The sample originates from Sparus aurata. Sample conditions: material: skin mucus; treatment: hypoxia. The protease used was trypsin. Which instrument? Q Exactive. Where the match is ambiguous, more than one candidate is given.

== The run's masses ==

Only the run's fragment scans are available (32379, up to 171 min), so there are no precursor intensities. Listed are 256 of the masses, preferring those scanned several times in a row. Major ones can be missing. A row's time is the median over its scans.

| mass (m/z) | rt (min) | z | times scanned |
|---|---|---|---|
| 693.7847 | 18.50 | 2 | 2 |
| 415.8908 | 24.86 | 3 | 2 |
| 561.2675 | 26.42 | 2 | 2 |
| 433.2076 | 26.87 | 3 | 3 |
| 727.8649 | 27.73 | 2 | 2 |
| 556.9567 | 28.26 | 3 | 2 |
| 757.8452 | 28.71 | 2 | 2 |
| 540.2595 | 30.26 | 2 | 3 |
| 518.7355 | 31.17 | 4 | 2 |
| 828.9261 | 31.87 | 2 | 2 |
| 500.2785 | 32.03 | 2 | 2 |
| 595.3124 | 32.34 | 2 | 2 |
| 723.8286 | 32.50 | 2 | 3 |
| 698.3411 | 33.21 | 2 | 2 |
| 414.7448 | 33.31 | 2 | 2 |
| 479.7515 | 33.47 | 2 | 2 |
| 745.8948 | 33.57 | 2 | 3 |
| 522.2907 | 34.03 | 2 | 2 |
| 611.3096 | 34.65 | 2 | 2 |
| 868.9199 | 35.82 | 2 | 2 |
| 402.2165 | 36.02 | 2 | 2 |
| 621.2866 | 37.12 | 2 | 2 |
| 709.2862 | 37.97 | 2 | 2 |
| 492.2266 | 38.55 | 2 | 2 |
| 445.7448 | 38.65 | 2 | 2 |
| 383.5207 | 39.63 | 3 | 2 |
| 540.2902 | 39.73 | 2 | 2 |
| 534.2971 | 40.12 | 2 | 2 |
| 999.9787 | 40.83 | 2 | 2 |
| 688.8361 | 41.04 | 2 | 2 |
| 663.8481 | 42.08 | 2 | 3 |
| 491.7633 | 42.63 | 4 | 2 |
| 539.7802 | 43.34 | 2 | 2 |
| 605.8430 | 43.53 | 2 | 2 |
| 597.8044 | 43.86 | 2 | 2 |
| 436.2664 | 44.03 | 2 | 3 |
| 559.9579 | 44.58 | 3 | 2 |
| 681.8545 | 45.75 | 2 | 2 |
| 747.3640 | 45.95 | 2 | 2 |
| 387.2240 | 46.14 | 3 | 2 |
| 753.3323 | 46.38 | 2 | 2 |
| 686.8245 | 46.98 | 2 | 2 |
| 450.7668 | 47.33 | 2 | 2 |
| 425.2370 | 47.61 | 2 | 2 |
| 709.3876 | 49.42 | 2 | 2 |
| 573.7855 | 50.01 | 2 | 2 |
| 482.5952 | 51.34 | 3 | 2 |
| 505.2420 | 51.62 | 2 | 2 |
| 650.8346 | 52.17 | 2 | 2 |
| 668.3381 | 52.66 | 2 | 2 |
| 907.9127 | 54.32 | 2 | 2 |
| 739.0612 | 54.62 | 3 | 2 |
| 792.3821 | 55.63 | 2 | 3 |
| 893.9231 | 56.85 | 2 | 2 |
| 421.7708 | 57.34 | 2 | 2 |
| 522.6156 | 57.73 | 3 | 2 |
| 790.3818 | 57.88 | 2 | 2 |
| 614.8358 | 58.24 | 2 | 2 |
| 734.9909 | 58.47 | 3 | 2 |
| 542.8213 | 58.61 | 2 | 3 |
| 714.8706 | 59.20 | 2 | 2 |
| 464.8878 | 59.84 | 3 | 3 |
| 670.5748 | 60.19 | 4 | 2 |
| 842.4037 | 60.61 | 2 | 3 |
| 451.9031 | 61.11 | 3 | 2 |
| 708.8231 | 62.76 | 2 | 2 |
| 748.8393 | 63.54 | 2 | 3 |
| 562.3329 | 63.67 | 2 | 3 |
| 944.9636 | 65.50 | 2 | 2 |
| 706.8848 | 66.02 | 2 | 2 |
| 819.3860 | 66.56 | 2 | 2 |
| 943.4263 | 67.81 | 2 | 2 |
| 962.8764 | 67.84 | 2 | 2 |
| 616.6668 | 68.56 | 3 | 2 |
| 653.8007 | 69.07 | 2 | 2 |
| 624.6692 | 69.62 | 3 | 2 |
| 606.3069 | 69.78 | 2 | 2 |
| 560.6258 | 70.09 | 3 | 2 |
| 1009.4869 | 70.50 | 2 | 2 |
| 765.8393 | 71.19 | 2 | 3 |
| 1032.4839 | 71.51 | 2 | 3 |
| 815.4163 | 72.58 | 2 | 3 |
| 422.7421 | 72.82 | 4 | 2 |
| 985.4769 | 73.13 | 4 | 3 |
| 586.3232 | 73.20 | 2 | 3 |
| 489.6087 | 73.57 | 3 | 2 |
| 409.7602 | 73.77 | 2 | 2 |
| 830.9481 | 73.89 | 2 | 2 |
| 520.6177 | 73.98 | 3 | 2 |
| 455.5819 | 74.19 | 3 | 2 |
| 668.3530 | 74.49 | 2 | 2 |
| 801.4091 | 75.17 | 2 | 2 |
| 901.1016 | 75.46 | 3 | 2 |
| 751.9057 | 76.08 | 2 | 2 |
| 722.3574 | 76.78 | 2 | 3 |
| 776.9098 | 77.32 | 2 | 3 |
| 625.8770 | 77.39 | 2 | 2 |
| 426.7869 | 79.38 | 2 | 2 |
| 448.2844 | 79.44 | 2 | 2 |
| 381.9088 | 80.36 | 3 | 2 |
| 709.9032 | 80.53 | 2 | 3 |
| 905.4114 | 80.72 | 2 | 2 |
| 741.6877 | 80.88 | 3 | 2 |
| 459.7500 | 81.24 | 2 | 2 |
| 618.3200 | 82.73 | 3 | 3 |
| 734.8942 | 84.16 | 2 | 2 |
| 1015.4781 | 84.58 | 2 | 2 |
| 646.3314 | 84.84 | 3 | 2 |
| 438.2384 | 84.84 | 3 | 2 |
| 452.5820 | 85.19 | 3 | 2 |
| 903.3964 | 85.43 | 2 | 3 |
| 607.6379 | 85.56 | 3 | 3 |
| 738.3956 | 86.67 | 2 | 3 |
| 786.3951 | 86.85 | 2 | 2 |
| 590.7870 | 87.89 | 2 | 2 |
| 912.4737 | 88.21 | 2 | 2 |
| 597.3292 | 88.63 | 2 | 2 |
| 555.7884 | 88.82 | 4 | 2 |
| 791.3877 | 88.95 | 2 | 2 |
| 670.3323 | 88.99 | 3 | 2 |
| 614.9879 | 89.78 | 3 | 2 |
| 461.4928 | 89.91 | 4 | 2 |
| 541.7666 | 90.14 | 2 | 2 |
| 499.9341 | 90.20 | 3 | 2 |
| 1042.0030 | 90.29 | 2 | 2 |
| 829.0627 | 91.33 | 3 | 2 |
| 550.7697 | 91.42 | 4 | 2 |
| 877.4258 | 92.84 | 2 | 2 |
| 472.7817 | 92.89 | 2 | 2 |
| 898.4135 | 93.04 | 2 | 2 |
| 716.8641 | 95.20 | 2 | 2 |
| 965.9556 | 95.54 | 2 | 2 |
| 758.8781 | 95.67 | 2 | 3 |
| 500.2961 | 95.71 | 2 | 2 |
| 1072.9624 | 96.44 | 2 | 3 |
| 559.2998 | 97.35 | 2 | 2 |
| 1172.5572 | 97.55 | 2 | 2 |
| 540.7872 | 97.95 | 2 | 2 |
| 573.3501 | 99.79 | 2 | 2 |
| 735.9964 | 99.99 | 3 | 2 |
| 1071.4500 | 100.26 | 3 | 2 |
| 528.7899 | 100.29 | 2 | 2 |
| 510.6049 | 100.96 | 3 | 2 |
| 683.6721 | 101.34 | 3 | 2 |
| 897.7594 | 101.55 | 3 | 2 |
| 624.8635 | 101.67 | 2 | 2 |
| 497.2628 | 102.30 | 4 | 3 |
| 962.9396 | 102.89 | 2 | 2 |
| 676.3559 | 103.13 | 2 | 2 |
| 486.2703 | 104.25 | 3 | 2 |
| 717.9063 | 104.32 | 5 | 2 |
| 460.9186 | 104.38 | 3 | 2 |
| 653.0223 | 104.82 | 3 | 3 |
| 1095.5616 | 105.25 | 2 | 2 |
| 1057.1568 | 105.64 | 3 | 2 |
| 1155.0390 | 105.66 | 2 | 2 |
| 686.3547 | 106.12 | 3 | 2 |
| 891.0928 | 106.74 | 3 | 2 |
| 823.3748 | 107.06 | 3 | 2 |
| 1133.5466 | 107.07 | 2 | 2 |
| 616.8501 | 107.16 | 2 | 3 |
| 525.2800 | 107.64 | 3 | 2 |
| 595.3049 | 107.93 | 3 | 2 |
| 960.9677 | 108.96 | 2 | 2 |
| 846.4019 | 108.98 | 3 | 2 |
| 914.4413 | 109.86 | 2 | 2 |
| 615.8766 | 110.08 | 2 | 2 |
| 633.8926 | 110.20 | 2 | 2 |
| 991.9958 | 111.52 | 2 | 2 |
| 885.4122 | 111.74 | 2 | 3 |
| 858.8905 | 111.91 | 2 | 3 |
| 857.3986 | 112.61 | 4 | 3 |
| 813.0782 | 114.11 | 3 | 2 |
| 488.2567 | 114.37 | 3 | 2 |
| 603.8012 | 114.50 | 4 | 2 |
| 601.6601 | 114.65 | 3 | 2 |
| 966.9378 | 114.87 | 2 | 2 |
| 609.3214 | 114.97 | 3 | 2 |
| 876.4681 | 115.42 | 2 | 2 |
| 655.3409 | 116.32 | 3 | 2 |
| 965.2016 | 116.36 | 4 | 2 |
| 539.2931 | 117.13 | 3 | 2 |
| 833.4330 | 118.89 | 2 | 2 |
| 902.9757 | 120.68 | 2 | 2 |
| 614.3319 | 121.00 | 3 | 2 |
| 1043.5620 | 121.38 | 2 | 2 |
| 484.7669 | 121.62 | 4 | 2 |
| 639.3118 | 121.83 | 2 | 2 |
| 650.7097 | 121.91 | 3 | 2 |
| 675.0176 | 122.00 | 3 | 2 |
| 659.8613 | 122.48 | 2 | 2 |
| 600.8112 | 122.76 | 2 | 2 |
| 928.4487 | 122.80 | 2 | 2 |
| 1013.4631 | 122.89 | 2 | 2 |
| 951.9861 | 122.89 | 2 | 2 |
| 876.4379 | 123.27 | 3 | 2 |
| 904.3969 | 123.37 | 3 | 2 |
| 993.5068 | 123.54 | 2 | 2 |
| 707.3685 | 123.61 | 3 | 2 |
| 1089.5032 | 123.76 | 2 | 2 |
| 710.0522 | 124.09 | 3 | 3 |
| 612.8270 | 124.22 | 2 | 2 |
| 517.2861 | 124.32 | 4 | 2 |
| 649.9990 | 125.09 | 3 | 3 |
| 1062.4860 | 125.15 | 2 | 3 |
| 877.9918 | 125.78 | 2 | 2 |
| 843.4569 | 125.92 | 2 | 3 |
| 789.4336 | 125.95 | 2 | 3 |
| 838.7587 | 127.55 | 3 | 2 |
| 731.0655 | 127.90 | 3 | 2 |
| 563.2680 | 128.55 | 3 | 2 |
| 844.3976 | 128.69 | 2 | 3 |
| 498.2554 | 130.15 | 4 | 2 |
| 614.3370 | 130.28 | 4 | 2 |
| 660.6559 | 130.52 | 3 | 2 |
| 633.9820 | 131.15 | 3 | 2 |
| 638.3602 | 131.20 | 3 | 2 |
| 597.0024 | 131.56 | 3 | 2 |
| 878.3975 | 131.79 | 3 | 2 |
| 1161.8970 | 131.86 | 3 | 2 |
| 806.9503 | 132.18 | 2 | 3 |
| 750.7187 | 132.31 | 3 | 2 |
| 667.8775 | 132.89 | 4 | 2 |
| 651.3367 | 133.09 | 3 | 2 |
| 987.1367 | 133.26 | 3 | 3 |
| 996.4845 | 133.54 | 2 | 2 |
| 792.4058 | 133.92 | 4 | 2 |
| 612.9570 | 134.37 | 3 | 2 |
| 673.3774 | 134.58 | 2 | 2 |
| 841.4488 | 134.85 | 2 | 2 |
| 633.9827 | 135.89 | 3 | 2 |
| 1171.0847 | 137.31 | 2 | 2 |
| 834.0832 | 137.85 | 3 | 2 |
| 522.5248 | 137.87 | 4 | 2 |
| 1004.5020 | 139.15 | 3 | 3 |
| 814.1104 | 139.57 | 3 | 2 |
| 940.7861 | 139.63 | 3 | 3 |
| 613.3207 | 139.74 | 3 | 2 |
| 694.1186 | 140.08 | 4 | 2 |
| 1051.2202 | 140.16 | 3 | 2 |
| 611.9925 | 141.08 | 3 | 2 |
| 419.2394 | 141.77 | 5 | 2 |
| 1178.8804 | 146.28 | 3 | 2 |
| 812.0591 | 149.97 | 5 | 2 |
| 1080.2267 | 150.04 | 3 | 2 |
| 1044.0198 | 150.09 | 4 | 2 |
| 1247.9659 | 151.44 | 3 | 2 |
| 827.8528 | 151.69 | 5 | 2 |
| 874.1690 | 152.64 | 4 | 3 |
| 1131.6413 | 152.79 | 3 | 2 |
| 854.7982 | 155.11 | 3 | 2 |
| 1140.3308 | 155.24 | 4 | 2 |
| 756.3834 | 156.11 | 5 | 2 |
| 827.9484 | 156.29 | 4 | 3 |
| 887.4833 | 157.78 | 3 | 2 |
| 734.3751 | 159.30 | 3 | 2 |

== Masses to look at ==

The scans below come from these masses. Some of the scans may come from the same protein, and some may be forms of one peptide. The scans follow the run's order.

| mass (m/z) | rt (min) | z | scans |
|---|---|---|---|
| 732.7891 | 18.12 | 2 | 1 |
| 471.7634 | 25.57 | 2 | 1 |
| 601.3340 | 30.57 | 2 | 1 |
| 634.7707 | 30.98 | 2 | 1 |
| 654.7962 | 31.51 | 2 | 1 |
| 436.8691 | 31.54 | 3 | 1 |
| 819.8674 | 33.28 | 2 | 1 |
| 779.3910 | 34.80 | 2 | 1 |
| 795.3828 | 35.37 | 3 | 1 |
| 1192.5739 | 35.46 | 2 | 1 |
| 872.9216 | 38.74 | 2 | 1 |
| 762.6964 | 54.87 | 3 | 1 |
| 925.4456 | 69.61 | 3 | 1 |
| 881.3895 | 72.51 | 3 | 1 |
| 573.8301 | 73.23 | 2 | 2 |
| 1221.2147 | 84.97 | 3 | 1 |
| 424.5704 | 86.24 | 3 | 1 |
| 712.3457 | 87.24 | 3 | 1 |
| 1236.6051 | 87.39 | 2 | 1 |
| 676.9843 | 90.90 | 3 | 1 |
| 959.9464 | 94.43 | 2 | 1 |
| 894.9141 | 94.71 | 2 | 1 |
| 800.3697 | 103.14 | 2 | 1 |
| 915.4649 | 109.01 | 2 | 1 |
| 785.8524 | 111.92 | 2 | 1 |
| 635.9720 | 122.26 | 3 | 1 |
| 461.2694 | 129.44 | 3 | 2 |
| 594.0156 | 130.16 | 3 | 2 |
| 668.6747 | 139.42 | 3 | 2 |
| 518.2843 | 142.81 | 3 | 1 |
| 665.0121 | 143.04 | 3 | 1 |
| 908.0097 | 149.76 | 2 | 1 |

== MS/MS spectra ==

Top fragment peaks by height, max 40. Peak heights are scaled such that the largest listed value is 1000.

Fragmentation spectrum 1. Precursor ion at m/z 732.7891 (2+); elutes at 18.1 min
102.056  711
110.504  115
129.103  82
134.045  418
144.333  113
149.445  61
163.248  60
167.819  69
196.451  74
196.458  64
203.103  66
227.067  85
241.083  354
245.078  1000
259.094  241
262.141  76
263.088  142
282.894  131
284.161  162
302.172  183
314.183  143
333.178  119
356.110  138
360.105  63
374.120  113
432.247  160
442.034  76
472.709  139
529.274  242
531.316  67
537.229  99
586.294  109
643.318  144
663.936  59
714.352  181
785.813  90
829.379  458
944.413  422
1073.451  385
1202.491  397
Top candidate: KGQSGAGGADDEEED [99%]
Protein: Small ribosomal subunit protein uS4 (RPS9, A0A671XIM5)
Ion assignments: 102.056 immonium E, 134.045 y1, 241.083 int(EE-18), 245.078 y2-18, 259.094 int(EE), 263.088 y2, 314.183 b3, 360.105 int(DDE), 374.120 y3-18, 472.709 b11^2, 529.274 b6, 537.229 b12^2, 586.294 b7, 643.318 b8, 714.352 b9, 829.379 b10, 944.413 b11, 1073.451 b12, 1202.491 b13

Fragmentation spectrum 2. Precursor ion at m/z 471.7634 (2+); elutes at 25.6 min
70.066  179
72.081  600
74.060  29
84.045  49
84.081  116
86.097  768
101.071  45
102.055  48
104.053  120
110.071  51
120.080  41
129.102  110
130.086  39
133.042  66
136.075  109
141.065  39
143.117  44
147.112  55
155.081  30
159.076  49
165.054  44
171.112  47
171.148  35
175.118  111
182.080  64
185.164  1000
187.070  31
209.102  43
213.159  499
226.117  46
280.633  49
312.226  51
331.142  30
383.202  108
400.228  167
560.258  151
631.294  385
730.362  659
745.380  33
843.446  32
Top candidate: VIVAC(cam)PQR [99%]
Protein: Acylamino-acid-releasing enzyme (apeh, A0A671UZN5)
Ion assignments: 70.066 immonium P, 72.081 immonium V, 84.045 immonium Q-17, 86.097 immonium L/I, 101.071 immonium Q, 133.042 immonium C(cam), 143.117 int(VA-28), 171.112 int(VA), 175.118 y1, 185.164 a2, 213.159 b2, 226.117 int(PQ), 280.633 y4^2, 312.226 b3, 331.142 int(VAC(cam)), 383.202 y3-17, 400.228 y3, 560.258 y4, 631.294 y5, 730.362 y6, 843.446 y7

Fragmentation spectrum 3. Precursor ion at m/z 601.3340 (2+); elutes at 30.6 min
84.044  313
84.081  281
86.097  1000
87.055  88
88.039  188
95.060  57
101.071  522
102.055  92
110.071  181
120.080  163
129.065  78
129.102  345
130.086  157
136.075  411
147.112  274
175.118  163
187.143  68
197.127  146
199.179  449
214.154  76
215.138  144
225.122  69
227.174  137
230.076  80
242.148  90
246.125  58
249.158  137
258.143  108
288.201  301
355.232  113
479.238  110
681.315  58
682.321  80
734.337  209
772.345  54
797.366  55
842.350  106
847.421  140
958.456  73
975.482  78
Top candidate: LIQISNTNNGK [90%]
Protein: Exocyst complex component 1 (EXOC1, A0A671TT04)
Ion assignments: 84.044 immonium Q-17, 84.081 immonium K-17, 86.097 immonium L/I, 87.055 immonium N, 101.071 immonium Q, 129.102 y1-18, 130.086 y1-17, 147.112 y1, 199.179 a2, 227.174 b2, 355.232 b3, 479.238 y9-18^2, 734.337 y7, 847.421 y8, 958.456 y9-17, 975.482 y9

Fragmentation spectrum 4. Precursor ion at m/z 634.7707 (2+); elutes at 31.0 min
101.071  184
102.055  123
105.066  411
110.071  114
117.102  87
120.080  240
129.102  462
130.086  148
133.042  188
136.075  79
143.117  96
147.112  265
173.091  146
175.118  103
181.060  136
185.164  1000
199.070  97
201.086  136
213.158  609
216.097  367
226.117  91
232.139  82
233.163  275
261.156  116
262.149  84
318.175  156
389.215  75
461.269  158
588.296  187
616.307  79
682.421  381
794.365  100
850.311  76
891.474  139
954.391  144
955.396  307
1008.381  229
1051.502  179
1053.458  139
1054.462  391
Top candidate: FISAADDDSDGR [90%]
Protein: Parvalbumin (pvalb9, A0A671W1T1)
Ion assignments: 120.080 immonium F, 175.118 y1, 232.139 y2, 233.163 a2, 261.156 b2, 850.311 y8, 1008.381 y10

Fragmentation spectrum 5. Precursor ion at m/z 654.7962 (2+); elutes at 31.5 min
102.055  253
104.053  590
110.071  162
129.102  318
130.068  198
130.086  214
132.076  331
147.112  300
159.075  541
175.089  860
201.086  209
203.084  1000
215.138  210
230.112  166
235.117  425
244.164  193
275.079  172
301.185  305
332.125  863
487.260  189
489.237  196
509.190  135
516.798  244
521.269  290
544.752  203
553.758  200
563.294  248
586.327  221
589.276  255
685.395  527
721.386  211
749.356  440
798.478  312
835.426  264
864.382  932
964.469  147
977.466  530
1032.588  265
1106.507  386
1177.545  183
Top candidate: MAEIDADRMEK [90%]
Protein: Lysozyme g (LOC115585860, A0A671VMJ6)
Ion assignments: 102.055 immonium E, 104.053 immonium M, 129.102 y1-18, 130.086 y1-17, 147.112 y1, 175.089 a2, 201.086 int(AE), 203.084 b2, 332.125 b3, 489.237 y8^2, 544.752 y9-18^2, 553.758 y9^2, 563.294 y4, 589.276 y10^2, 749.356 y6, 864.382 y7, 977.466 y8, 1106.507 y9, 1177.545 y10
Probable second peptide in the scan: NC(cam)PHIVVGTPGR (2+, m/z 653.84): 275.079 b2, 487.260 y5, 509.190 b4, 586.327 y6, 685.395 y7, 798.478 y8, 1032.588 y10

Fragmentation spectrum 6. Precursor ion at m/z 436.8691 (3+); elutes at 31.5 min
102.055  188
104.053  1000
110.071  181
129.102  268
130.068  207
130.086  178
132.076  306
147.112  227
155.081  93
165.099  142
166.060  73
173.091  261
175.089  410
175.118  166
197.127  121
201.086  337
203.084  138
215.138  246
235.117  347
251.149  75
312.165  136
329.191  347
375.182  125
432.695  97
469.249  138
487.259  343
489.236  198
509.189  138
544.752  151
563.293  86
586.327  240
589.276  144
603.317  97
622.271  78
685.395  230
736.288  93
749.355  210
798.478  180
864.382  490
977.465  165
Same neutral mass as scan 5, in a different charge state and at about the same time. Recurring here: scan 5's b2, y1, y4, y6, y7, y8, y8^2 and y10^2.
Top candidate: MAEIDADRMEK [99%]
Protein: Lysozyme g (LOC115585860, A0A671VMJ6)
Ion assignments: 102.055 immonium E, 104.053 immonium M, 129.102 y1-18, 130.068 y2-17^2, 130.086 y1-17, 147.112 y1, 173.091 int(AE-28), 175.089 a2, 201.086 int(AE), 203.084 b2, 375.182 y6^2, 432.695 y7^2, 489.236 y8^2, 544.752 y9-18^2, 563.293 y4, 589.276 y10^2, 749.355 y6, 864.382 y7, 977.465 y8

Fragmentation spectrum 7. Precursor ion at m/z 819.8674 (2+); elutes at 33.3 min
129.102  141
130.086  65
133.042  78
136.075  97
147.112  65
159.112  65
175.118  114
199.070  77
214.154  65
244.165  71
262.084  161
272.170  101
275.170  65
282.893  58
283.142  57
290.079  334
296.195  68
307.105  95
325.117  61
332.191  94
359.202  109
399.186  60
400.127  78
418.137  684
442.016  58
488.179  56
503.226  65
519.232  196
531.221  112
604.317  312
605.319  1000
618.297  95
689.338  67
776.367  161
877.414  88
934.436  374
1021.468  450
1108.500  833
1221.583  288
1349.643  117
Top candidate: C(cam)EQLSSGTSAVC(cam)SPR [99%]
Protein: Acylamino-acid-releasing enzyme (apeh, A0A671UZN5)
Ion assignments: 133.042 a1, 175.118 y1, 262.084 a2, 272.170 y2, 290.079 b2, 359.202 y3, 400.127 b3-18, 418.137 b3, 503.226 a4, 519.232 y4, 531.221 b4, 618.297 y5, 689.338 y6, 776.367 y7, 877.414 y8, 934.436 y9, 1021.468 y10, 1108.500 y11, 1221.583 y12, 1349.643 y13

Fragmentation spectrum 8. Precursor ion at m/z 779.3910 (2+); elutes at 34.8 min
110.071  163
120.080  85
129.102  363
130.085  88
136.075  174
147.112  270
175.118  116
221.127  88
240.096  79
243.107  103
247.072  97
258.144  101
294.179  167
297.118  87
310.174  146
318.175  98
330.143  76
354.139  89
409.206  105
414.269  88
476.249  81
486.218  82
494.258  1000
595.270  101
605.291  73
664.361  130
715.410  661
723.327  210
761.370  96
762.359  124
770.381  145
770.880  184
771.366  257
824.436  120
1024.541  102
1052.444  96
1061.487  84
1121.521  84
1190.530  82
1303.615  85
Top candidate: QNAGYSLHQLQGNK [90%]
Protein: ArfGAP with SH3 domain, ankyrin repeat and PH domain 2b (asap2b, A0A671VZ50)
Ion assignments: 110.071 immonium H, 129.102 y1-18, 130.085 y1-17, 136.075 immonium Y, 147.112 y1, 243.107 b2, 297.118 b3-17, 318.175 y3, 354.139 b4-17, 770.381 prec-18^2, 770.880 prec-17^2, 824.436 y7, 1024.541 y9

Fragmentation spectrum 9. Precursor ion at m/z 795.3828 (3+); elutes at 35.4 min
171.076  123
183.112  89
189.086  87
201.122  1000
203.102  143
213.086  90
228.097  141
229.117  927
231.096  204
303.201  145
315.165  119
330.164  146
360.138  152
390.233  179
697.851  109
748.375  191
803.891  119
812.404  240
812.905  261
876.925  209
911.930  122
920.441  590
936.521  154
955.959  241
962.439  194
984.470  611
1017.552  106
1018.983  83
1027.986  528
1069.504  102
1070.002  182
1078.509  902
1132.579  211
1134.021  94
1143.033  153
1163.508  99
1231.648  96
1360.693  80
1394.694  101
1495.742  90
Top candidate: VETSGASEQTSQQDRLNYSGVK [99%]
Protein: Lysozyme g (LOC115585860, A0A671VMJ6)
Ion assignments: 171.076 int(TS-18), 189.086 int(TS), 201.122 a2, 229.117 b2, 303.201 y3, 330.164 b3, 390.233 y4, 697.851 y12^2, 748.375 y13^2, 803.891 y14-17^2, 812.404 y14^2, 812.905 y14^2 isotope, 876.925 y15^2, 911.930 y16-17^2, 920.441 y16^2, 936.521 y8, 955.959 y17^2, 984.470 y18^2, 1018.983 y19-18^2, 1027.986 y19^2, 1069.504 y20-18^2, 1070.002 y20-17^2, 1078.509 y20^2, 1134.021 y21-18^2, 1143.033 y21^2, 1394.694 y12, 1495.742 y13
Probable second peptide in the scan: TEEVDSEIIQGDKK (2+, m/z 795.89): 231.096 b2, 360.138 b3, 1017.552 y9, 1132.579 y10, 1231.648 y11, 1360.693 y12

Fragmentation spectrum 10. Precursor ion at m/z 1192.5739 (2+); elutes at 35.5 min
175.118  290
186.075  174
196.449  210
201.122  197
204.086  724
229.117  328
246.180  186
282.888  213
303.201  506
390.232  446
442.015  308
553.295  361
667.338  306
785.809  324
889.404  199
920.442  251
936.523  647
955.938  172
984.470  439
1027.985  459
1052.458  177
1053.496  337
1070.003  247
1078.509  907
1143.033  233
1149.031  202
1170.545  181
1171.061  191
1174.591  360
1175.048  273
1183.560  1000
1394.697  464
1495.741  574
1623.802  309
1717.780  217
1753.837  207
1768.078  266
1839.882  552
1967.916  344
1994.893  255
The same neutral mass as scan 9, in a different charge state and at about the same time. The peaks in common include scan 9's y8, y12, y13, y16^2, y18^2, y19^2, y20^2 and y21^2.
Top candidate: VETSGASEQTSQQDRLNYSGVK [99%]
Protein: Lysozyme g (LOC115585860, A0A671VMJ6)
Ion assignments: 201.122 a2, 229.117 b2, 246.180 y2, 303.201 y3, 390.232 y4, 553.295 y5, 667.338 y6, 920.442 y16^2, 936.523 y8, 984.470 y18^2, 1027.985 y19^2, 1078.509 y20^2, 1143.033 y21^2, 1183.560 prec-18^2, 1394.697 y12, 1495.741 y13, 1623.802 y14, 1717.780 b16, 1839.882 y16, 1967.916 y18, 1994.893 b18

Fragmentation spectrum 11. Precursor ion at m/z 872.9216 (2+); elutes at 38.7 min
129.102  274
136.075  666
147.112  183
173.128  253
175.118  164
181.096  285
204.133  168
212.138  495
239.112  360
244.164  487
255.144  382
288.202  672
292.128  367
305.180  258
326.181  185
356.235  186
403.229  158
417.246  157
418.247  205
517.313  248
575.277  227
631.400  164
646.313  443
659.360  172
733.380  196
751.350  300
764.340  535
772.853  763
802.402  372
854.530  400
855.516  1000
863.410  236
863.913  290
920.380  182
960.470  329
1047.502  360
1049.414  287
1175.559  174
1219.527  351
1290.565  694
Top candidate: HTQC(cam)EELLTQAQTGK at M+1 [85%]
Protein: ArfGAP with SH3 domain, ankyrin repeat and PH domain 2b (asap2b, A0A671VZ50)
Ion assignments: 129.102 y1-18, 147.112 y1, 204.133 y2, 239.112 b2, 305.180 y3, 733.380 y7, 863.410 prec-18^2, 863.913 prec-18^2 isotope

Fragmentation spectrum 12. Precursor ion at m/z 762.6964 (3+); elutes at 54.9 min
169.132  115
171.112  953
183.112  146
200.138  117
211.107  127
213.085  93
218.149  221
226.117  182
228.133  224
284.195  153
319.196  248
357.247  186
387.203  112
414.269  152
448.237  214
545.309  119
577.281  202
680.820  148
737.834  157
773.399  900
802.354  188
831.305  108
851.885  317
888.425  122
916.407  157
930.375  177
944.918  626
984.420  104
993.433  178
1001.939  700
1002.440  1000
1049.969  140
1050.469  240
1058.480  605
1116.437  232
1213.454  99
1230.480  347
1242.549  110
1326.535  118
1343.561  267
Top candidate: AVLNGEVEDRDEADPVEETAK [99%]
Protein: Methionine aminopeptidase 2 (METAP2, A0A671WX45)
Ion assignments: 171.112 b2, 200.138 y2-18, 213.085 int(DP), 218.149 y2, 228.133 int(LN), 284.195 b3, 319.196 y3, 387.203 y7^2, 448.237 y4, 577.281 y5, 737.834 y13^2, 773.399 y7, 802.354 y14^2, 851.885 y15^2, 888.425 y8, 916.407 y16^2, 944.918 y17^2, 993.433 y18-17^2, 1001.939 y18^2, 1002.440 y18^2 isotope, 1049.969 y19-17^2, 1050.469 y19-17^2 isotope, 1058.480 y19^2

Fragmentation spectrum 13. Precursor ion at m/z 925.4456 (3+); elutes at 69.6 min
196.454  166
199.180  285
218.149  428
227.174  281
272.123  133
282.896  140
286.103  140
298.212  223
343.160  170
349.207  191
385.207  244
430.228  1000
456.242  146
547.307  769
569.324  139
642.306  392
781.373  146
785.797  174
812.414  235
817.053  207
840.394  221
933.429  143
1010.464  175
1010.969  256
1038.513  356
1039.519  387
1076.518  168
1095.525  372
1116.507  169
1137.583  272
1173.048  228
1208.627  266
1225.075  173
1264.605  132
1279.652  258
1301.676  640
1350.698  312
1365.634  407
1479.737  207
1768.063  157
Top candidate: IPDPDDKKPEDWDKPENIPDPDAK [90%]
Protein: Calreticulin (CALR, A0A671VE88)
Ion assignments: 218.149 y2, 430.228 y4, 642.306 y6, 781.373 b7, 817.053 y21^3, 840.394 b14^2, 933.429 y16^2, 1010.464 b17^2, 1010.969 b17^2 isotope, 1095.525 y10, 1173.048 b20^2, 1225.075 y21^2

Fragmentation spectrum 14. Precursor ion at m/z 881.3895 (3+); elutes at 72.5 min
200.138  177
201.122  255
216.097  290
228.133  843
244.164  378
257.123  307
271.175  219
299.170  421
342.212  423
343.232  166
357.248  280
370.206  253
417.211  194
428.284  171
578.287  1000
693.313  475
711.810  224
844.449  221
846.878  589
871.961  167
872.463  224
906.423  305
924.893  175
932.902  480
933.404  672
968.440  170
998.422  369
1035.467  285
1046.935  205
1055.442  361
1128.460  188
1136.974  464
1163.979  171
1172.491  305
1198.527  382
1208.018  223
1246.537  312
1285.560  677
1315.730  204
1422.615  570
Top candidate: GGIAAYNMGDGNVHSYENVDGSTTGR [99%]
Protein: a variant or close relative of Lysozyme g (LOC115585860, A0A671VMJ6)
Ion assignments: 200.138 a3, 228.133 b3, 271.175 a4, 299.170 b4, 342.212 a5, 370.206 b5, 417.211 y4-17, 578.287 y6, 693.313 y7, 711.810 y13^2, 846.878 y16^2, 906.423 y9, 932.902 y18^2, 933.404 y18^2 isotope, 998.422 y19^2, 1035.467 y10, 1046.935 y20-17^2, 1055.442 y20^2, 1128.460 y21-17^2, 1136.974 y21^2, 1163.979 y22-17^2, 1172.491 y22^2, 1198.527 y11, 1208.018 y23^2, 1285.560 y12, 1422.615 y13

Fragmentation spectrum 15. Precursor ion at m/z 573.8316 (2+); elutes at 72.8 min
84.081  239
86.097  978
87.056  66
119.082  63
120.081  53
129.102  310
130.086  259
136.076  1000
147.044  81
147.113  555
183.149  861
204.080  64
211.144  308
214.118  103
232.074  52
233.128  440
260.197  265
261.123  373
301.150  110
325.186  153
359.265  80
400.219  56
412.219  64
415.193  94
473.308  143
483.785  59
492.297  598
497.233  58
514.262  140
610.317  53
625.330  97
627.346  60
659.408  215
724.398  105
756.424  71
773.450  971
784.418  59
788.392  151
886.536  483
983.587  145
Top candidate: YPINSVNVLK [99%]
Protein: T-complex protein 1 subunit alpha (TCP1, A0A671UZ95)
Ion assignments: 84.081 immonium K-17, 86.097 immonium L/I, 87.056 immonium N, 129.102 y1-18, 130.086 y1-17, 136.076 immonium Y, 147.113 y1, 183.149 int(PI-28), 211.144 int(PI), 214.118 int(VN), 233.128 a2, 260.197 y2, 261.123 b2, 301.150 int(NSV), 325.186 int(PIN), 359.265 y3, 400.219 int(SVNV), 412.219 int(PINS), 415.193 int(NSVN), 473.308 y4, 483.785 y9-17^2, 492.297 y9^2, 625.330 int(PINSVN), 659.408 y6, 756.424 y7-17, 773.450 y7, 788.392 b7, 886.536 y8, 983.587 y9

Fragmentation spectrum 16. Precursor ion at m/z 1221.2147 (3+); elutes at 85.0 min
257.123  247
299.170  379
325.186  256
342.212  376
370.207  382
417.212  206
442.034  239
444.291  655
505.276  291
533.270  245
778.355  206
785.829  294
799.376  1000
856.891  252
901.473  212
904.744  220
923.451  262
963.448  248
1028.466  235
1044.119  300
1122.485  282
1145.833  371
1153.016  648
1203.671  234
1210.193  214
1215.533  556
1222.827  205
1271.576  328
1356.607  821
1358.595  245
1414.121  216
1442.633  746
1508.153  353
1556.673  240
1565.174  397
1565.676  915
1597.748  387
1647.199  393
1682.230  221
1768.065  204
Relative to scan 14, this peptide measures about 1019.48 Da heavier. Recurring here: that scan's b4 and b5. Moved by the same mass, divided by the ion's charge: that scan's y6 to 1597.748 (y15 here), y16^2 to 1356.607 (y25^2 here), y18^2 to 1442.633 (y27^2 here), y19^2 to 1508.153 (y28^2 here), y20^2 to 1565.174 (y29^2 here).
Top candidate: GGIAAYNMGDGNVHSYENVDGSTTGRDYSNDVVAR [90%]
Protein: a variant or close relative of Lysozyme g (LOC115585860, A0A671VMJ6)
Ion assignments: 299.170 b4, 342.212 a5, 370.207 b5, 444.291 y4, 505.276 a6, 533.270 b6, 778.355 b8, 799.376 y15^2, 856.891 y16^2, 923.451 y8, 963.448 y18^2, 1153.016 y21^2, 1215.533 prec-17^3, 1356.607 y25^2, 1414.121 y26^2, 1442.633 y27^2, 1508.153 y28^2, 1556.673 y29-17^2, 1565.174 y29^2, 1565.676 y29^2 isotope, 1597.748 y15, 1682.230 y31^2

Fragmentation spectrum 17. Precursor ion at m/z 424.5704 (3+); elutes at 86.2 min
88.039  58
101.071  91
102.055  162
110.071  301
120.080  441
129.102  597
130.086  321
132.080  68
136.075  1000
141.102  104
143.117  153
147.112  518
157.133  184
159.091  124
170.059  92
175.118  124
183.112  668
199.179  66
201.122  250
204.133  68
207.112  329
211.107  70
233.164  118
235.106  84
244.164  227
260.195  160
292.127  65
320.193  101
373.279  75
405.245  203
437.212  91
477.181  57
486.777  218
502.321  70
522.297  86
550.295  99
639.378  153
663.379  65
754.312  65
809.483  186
Top candidate: EVAYGLHELLK [99%]
Protein: Golgi-specific brefeldin A-resistance guanine nucleotide exchange factor 1 (GBF1, A0A671UFB0)
Ion assignments: 102.055 a1, 110.071 immonium H, 129.102 y1-18, 130.086 y1-17, 136.075 immonium Y, 147.112 y1, 201.122 a2, 207.112 int(AY-28), 211.107 b2-18, 235.106 int(AY), 260.195 y2, 292.127 int(AYG), 320.193 y5^2, 373.279 y3, 405.245 y7^2, 437.212 int(GLHE), 486.777 y8^2, 502.321 y4, 522.297 y9^2, 639.378 y5, 809.483 y7

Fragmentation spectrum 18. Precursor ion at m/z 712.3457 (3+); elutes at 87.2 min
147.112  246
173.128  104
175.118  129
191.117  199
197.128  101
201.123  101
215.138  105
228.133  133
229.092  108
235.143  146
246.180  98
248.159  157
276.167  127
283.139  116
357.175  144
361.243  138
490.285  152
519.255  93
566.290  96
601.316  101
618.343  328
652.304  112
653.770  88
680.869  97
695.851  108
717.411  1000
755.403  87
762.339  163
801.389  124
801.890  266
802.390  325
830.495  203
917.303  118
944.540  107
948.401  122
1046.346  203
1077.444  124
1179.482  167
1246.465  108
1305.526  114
Top candidate: AFKGDQDEGENNIVQELTK [99%]
Protein: ArfGAP with SH3 domain, ankyrin repeat and PH domain 2b (asap2b, A0A671VZ50)
Ion assignments: 147.112 y1, 191.117 a2, 197.128 int(LT-18), 215.138 int(LT), 228.133 int(NI), 229.092 int(NN), 248.159 y2, 357.175 int(VQE), 361.243 y3, 490.285 y4, 519.255 b5, 601.316 y5-17, 618.343 y5, 717.411 y6, 762.339 b7, 830.495 y7, 944.540 y8, 948.401 b9, 1077.444 b10, 1305.526 b12

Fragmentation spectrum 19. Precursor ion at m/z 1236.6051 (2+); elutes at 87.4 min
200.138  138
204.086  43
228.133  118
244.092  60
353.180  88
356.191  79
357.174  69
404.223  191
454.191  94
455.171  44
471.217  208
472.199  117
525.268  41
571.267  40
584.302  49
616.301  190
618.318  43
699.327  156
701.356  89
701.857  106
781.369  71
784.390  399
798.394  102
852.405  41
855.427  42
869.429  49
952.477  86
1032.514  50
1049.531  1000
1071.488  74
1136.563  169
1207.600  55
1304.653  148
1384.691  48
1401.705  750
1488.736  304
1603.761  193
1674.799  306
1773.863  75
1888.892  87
Top candidate: unknown

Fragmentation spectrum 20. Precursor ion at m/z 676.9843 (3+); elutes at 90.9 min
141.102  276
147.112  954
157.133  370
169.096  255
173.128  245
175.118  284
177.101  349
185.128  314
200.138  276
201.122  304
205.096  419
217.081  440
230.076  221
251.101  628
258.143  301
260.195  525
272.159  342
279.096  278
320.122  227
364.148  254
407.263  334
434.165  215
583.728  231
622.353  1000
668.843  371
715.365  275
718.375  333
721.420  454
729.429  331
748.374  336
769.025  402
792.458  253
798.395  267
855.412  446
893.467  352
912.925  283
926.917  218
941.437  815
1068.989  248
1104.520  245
Top candidate: FGDNC(cam)VSRDDAAVGSAFLK [99%]
Protein: ArfGAP with SH3 domain, ankyrin repeat and PH domain 2b (asap2b, A0A671VZ50)
Ion assignments: 147.112 y1, 177.101 a2, 205.096 b2, 230.076 int(DN), 260.195 y2, 320.122 b3, 407.263 y3, 434.165 b4, 583.728 b10^2, 622.353 y6, 668.843 y13^2, 718.375 y14^2, 721.420 y7, 792.458 y8, 798.395 y15^2, 855.412 y16^2, 912.925 y17^2, 941.437 y18^2

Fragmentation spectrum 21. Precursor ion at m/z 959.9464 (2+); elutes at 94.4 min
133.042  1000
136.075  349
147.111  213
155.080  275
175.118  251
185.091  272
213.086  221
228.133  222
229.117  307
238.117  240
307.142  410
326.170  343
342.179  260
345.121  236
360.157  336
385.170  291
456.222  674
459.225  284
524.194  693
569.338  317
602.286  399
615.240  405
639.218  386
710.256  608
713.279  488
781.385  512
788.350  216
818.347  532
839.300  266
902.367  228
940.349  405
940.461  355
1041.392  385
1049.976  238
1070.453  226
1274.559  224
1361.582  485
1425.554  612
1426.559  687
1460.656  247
Top candidate: DLMVVSC(cam)SSPNC(cam)PPSLR [99%]
Protein: Acylamino-acid-releasing enzyme (apeh, A0A671UZN5)
Ion assignments: 133.042 immonium C(cam), 175.118 y1, 229.117 b2, 360.157 b3, 459.225 b4, 569.338 y5, 940.461 y8, 1274.559 y11, 1361.582 y12, 1460.656 y13

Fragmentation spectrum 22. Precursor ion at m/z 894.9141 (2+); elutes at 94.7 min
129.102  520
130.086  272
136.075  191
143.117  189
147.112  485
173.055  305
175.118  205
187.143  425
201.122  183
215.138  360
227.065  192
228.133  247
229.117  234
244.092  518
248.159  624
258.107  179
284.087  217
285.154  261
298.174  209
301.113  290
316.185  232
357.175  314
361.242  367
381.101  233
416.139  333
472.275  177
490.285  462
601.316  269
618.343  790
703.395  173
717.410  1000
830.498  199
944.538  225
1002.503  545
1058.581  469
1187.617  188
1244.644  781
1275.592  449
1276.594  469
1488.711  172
Compared with scan 18, the neutral mass is about 346.20 Da lighter. Shared peaks include that scan's y1, y2, y3, y4, y5, y6, y7 and y8. Shifted by that mass: scan 18's b5 to 173.055 (b2 here), b7 to 416.139 (b4 here).
Top candidate: GDQDEGENNIVQELTK [99%]
Protein: ArfGAP with SH3 domain, ankyrin repeat and PH domain 2b (asap2b, A0A671VZ50)
Ion assignments: 129.102 y1-18, 130.086 y1-17, 147.112 y1, 173.055 b2, 187.143 int(LT-28), 215.138 int(LT), 228.133 int(NI), 244.092 int(DQ), 248.159 y2, 258.107 int(QE), 284.087 b3-17, 301.113 b3, 357.175 int(VQE), 361.242 y3, 416.139 b4, 472.275 y4-18, 490.285 y4, 601.316 y5-17, 618.343 y5, 717.410 y6, 830.498 y7, 944.538 y8, 1058.581 y9, 1187.617 y10, 1244.644 y11, 1488.711 y13

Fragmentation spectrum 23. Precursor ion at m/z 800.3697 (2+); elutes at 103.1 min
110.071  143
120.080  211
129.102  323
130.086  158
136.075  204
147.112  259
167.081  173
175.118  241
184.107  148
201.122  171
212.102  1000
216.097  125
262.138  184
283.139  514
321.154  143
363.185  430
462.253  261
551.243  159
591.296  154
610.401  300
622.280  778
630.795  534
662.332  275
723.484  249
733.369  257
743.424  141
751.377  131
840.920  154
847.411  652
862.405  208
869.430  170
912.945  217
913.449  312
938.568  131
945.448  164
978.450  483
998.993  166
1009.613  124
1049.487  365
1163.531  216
Top candidate: (pyro)-QDLPNAMNAAEVTDK [99%]
Protein: a variant or close relative of ADP-ribosylation factor (arf2a, A0A671Y214)
Ion assignments: 129.102 y1-18, 130.086 y1-17, 147.112 y1, 184.107 int(PN-28), 201.122 int(VT), 212.102 int(PN), 262.138 y2, 283.139 int(PNA), 363.185 y3, 462.253 y4, 551.243 b5, 591.296 y5, 622.280 b6, 630.795 y12^2, 662.332 y6, 733.369 y7, 847.411 y8, 978.450 y9, 1049.487 y10, 1163.531 y11

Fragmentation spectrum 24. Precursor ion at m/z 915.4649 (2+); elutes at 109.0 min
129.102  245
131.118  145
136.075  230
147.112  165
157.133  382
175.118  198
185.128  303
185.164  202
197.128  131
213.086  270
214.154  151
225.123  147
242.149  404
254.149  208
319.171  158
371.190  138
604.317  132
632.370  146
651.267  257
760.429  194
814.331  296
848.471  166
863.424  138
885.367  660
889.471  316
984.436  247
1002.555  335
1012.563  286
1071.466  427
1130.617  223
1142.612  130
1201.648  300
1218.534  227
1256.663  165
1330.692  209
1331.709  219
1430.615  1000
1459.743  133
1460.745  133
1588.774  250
Top candidate: LQEEEAQLEQSLLSGR [99%]
Protein: Epidermal growth factor receptor substrate 15-like 1 (LOC115572394, A0A671YVW7)
Ion assignments: 175.118 y1, 214.154 a2, 225.123 b2-17, 242.149 b2, 319.171 y3, 371.190 b3, 632.370 y6, 760.429 y7, 889.471 y8, 1002.555 y9, 1130.617 y10, 1201.648 y11, 1330.692 y12, 1459.743 y13, 1460.745 y13 isotope, 1588.774 y14
Probable second peptide in the scan: AISEPDFSVAYANMC(cam)R (2+, m/z 915.91): 185.128 b2, 651.267 y5, 814.331 y6, 885.367 y7, 984.436 y8, 1071.466 y9, 1218.534 y10, 1430.615 y12

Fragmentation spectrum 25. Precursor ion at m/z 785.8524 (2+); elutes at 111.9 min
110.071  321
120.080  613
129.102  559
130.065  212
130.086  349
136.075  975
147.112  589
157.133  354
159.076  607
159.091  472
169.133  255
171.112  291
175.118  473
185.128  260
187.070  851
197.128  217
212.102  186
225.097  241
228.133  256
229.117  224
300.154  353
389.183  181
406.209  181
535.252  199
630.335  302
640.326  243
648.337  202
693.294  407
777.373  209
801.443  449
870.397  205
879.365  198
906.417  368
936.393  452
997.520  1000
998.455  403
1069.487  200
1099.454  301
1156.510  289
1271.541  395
Top candidate: DALDSYEELEQMK [99%]
Protein: Si:ch211-216l23.2 (si:ch211-216l23.2, A0A671VC53)
Ion assignments: 129.102 y1-18, 130.086 y1-17, 136.075 immonium Y, 147.112 y1, 157.133 int(AL-28), 159.076 a2, 185.128 int(AL), 187.070 b2, 229.117 int(LD), 300.154 b3, 389.183 y3-17, 406.209 y3, 535.252 y4, 648.337 y5, 777.373 y6, 906.417 y7, 1069.487 y8, 1156.510 y9, 1271.541 y10

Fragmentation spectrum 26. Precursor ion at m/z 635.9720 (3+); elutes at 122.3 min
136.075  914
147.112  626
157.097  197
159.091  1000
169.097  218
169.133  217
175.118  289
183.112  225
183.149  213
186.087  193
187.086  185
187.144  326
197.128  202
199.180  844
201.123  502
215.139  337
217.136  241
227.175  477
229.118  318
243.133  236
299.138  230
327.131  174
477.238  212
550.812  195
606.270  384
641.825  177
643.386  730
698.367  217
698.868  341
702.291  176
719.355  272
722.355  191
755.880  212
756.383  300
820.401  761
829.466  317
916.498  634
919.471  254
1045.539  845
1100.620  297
Top candidate: ESQEEVVWVTLEDSQK [90%]
Protein: Acylamino-acid-releasing enzyme (apeh, A0A671UZN5)
Ion assignments: 147.112 y1, 159.091 immonium W, 327.131 b3-18, 606.270 y5, 702.291 b6, 719.355 y6, 820.401 y7, 919.471 y8

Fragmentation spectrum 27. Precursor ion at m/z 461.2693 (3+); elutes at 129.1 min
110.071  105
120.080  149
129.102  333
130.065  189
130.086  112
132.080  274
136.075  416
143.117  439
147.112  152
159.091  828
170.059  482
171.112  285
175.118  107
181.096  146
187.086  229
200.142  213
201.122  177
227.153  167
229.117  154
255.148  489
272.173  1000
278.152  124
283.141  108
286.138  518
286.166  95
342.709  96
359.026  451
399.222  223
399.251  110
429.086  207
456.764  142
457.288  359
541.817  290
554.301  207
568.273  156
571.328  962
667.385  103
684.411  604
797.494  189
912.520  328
Top candidate: WIGLDLLNGKPR [99%]
Protein: T-complex protein 1 subunit alpha (TCP1, A0A671UZ95)
Ion assignments: 143.117 int(IG-28), 159.091 immonium W, 171.112 int(IG), 175.118 y1, 201.122 int(LD-28), 229.117 int(LD), 272.173 y2, 286.138 int(GLD), 286.166 y5^2, 342.709 y6^2, 399.222 int(IGLD), 399.251 y7^2, 456.764 y8^2, 457.288 y4, 541.817 y10^2, 554.301 y5-17, 571.328 y5, 667.385 y6-17, 684.411 y6, 797.494 y7, 912.520 y8

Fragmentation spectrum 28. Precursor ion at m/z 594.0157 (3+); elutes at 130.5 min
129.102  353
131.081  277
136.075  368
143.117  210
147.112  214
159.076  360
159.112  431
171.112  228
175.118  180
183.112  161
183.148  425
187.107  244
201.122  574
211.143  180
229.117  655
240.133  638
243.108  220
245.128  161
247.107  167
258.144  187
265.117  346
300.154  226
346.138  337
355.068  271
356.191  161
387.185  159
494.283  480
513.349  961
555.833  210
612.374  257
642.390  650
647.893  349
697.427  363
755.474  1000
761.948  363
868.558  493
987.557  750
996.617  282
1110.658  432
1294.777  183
Top candidate: ASVEVALNQLLEPIRK [99%]
Protein: Tyrosine--tRNA ligase (YARS1, A0A671U9T9)
Ion assignments: 129.102 y1-18, 131.081 a2, 143.117 int(VA-28), 147.112 y1, 159.076 b2, 159.112 int(SV-28), 171.112 int(VA), 183.148 int(PI-28), 187.107 int(SV), 201.122 int(VE-28), 211.143 int(PI), 229.117 int(VE), 240.133 b3-18, 243.108 int(NQ), 258.144 b3, 300.154 int(EVA), 356.191 int(LNQ), 387.185 b4, 513.349 y4, 555.833 y9^2, 612.374 y10^2, 642.390 y5, 647.893 y11^2, 697.427 y12^2, 755.474 y6, 761.948 y13^2, 868.558 y7, 996.617 y8, 1110.658 y9, 1294.777 y11

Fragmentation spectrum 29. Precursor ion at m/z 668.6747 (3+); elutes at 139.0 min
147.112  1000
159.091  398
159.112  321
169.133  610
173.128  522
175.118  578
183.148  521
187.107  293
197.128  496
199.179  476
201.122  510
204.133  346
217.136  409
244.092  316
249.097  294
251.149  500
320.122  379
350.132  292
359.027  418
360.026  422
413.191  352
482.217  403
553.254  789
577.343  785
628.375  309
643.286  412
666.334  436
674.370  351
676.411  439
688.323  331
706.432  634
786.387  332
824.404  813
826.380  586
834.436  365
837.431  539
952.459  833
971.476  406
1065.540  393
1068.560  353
Top candidate: HLLNVVNENFGTLAFC(cam)R [99%]
Protein: Methionine aminopeptidase 2 (METAP2, A0A671WX45)
Ion assignments: 175.118 y1, 251.149 b2, 482.217 y3, 553.254 y4, 577.343 b5, 666.334 y5, 676.411 b6, 824.404 y7, 971.476 y8

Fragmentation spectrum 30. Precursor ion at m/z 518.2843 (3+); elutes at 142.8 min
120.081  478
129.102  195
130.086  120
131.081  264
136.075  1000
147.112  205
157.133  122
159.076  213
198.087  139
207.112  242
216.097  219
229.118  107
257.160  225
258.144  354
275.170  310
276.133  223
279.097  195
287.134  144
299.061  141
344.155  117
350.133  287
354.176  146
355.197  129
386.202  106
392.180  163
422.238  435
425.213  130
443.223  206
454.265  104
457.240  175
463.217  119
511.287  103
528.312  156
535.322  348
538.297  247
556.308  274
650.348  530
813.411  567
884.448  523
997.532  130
Top candidate: ASGAVGLLAYDLFQK [99%]
Protein: Echotoxin-2-like (LOC115571285, A0A671XIL3)
Ion assignments: 120.081 immonium F, 129.102 y1-18, 130.086 y1-17, 131.081 a2, 136.075 immonium Y, 147.112 y1, 159.076 b2, 198.087 b3-18, 216.097 b3, 229.118 int(DL), 257.160 y2-18, 258.144 y2-17, 275.170 y2, 276.133 int(FQ), 279.097 int(YD), 287.134 b4, 350.133 int(AYD), 386.202 b5, 392.180 int(YDL), 422.238 y3, 425.213 b6-18, 443.223 b6, 463.217 int(LAYD), 528.312 a7, 535.322 y4, 538.297 b7-18, 556.308 b7, 650.348 y5, 813.411 y6, 884.448 y7, 997.532 y8

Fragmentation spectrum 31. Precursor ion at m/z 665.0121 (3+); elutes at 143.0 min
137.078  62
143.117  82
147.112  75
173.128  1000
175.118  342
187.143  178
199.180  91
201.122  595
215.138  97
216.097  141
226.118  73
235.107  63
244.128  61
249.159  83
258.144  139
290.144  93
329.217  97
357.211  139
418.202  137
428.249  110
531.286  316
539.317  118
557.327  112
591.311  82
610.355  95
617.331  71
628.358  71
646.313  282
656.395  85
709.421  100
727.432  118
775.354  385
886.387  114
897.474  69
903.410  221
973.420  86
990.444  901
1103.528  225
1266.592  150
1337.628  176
Top candidate: TVVSGLVAYISQEDLQDR [99%]
Protein: Tyrosine--tRNA ligase (YARS1, A0A671U9T9)
Ion assignments: 173.128 a2, 175.118 y1, 201.122 b2, 216.097 int(SQ), 226.118 int(VSG-18), 235.107 int(AY), 244.128 int(VSG), 258.144 int(SGL), 290.144 y2, 357.211 int(VSGL), 418.202 y3, 531.286 y4, 539.317 b6-18, 557.327 b6, 646.313 y5, 656.395 b7, 709.421 b8-18, 727.432 b8, 775.354 y6, 886.387 y7-17, 903.410 y7, 973.420 y8-17, 990.444 y8, 1103.528 y9, 1266.592 y10, 1337.628 y11

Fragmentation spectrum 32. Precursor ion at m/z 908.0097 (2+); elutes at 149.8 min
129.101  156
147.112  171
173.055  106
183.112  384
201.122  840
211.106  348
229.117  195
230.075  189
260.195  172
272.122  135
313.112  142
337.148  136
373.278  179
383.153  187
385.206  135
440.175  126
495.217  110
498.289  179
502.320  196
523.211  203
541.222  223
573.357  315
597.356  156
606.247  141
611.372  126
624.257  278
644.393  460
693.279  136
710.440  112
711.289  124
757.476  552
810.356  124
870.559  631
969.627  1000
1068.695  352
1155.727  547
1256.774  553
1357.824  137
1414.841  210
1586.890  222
Top candidate: EVGDGTTSVVILAAELLK [99%]
Protein: T-complex protein 1 subunit alpha (TCP1, A0A671UZ95)
Ion assignments: 129.101 y1-18, 147.112 y1, 173.055 int(GD), 201.122 a2, 211.106 b2-18, 229.117 b2, 230.075 int(GDG), 260.195 y2, 272.122 int(VGD), 373.278 y3, 383.153 b4-18, 385.206 int(LAAE), 440.175 b5-18, 502.320 y4, 541.222 b6-18, 573.357 y5, 644.393 y6, 757.476 y7, 870.559 y8, 969.627 y9, 1068.695 y10, 1155.727 y11, 1256.774 y12, 1357.824 y13, 1414.841 y14, 1586.890 y16

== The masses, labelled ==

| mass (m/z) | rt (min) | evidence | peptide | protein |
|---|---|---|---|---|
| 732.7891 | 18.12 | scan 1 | KGQSGAGGADDEEED | RPS9 |
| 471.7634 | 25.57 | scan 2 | VIVAC(cam)PQR | apeh |
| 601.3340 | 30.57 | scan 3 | LIQISNTNNGK | EXOC1 |
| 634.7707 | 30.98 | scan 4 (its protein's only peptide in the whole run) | FISAADDDSDGR | pvalb9 (rests on one peptide) |
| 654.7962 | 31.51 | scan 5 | MAEIDADRMEK | Lysozyme g (A0A671VMJ6) |
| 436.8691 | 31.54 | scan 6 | MAEIDADRMEK | Lysozyme g (A0A671VMJ6) |
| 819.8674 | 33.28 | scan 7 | C(cam)EQLSSGTSAVC(cam)SPR | apeh |
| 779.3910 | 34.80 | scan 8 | QNAGYSLHQLQGNK | asap2b |
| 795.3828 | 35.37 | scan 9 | VETSGASEQTSQQDRLNYSGVK | Lysozyme g (A0A671VMJ6) |
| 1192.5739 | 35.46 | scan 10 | VETSGASEQTSQQDRLNYSGVK | Lysozyme g (A0A671VMJ6) |
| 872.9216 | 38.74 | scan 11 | HTQC(cam)EELLTQAQTGK at M+1 | asap2b |
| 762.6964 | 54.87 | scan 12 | AVLNGEVEDRDEADPVEETAK | METAP2 |
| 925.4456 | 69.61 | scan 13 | IPDPDDKKPEDWDKPENIPDPDAK | CALR |
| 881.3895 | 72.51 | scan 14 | GGIAAYNMGDGNVHSYENVDGSTTGR | a variant or close relative of Lysozyme g (A0A671VMJ6) |
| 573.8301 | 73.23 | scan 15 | YPINSVNVLK | TCP1 |
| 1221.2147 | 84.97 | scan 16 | GGIAAYNMGDGNVHSYENVDGSTTGRDYSNDVVAR | a variant or close relative of Lysozyme g (A0A671VMJ6) |
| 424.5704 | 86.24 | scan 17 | EVAYGLHELLK | GBF1 |
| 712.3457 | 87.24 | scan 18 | AFKGDQDEGENNIVQELTK | asap2b |
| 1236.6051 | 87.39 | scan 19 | no label | - |
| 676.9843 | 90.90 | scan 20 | FGDNC(cam)VSRDDAAVGSAFLK | asap2b |
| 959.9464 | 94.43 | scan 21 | DLMVVSC(cam)SSPNC(cam)PPSLR | apeh |
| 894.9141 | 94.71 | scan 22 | GDQDEGENNIVQELTK | asap2b |
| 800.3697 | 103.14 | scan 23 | (pyro)-QDLPNAMNAAEVTDK | a variant or close relative of arf2a |
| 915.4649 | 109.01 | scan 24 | LQEEEAQLEQSLLSGR | Epidermal growth factor receptor substrate 15-like 1 (A0A671YVW7) |
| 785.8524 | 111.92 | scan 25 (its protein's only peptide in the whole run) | DALDSYEELEQMK | si:ch211-216l23.2 (rests on one peptide) |
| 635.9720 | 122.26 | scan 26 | ESQEEVVWVTLEDSQK | apeh |
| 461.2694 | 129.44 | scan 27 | WIGLDLLNGKPR | TCP1 |
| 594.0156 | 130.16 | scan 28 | ASVEVALNQLLEPIRK | YARS1 |
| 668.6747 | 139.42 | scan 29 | HLLNVVNENFGTLAFC(cam)R | METAP2 |
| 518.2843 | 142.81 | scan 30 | ASGAVGLLAYDLFQK | Echotoxin-2-like (A0A671XIL3) |
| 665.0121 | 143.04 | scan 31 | TVVSGLVAYISQEDLQDR | YARS1 |
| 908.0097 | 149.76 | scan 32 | EVGDGTTSVVILAAELLK | TCP1 |

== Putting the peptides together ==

- Scans 2, 7, 21 and 26: 4 peptides of Acylamino-acid-releasing enzyme (apeh, A0A671UZN5). These scans cover residues 312-326, 396-403, 438-454 and 462-477 of its 752 residues.
- Scans 5, 6, 9, 10, 14 and 16: 4 peptides of Lysozyme g (LOC115585860, A0A671VMJ6) or of its close relatives.
- Scans 8, 11, 18, 20 and 22: 5 peptides of ArfGAP with SH3 domain, ankyrin repeat and PH domain 2b (asap2b, A0A671VZ50). These scans cover residues 82-100, 289-302, 403-421 and 666-680 of its 1019 residues.
- Scans 12 and 29: 2 peptides of Methionine aminopeptidase 2 (METAP2, A0A671WX45). These scans cover residues 39-59 and 419-435 of its 496 residues.
- Scans 15, 27 and 32: 3 peptides of T-complex protein 1 subunit alpha (TCP1, A0A671UZ95). These scans cover residues 88-105, 193-202 and 488-499 of its 558 residues.
- Scans 28 and 31: 2 peptides of Tyrosine--tRNA ligase (YARS1, A0A671U9T9). These scans cover residues 311-326 and 406-423 of its 533 residues.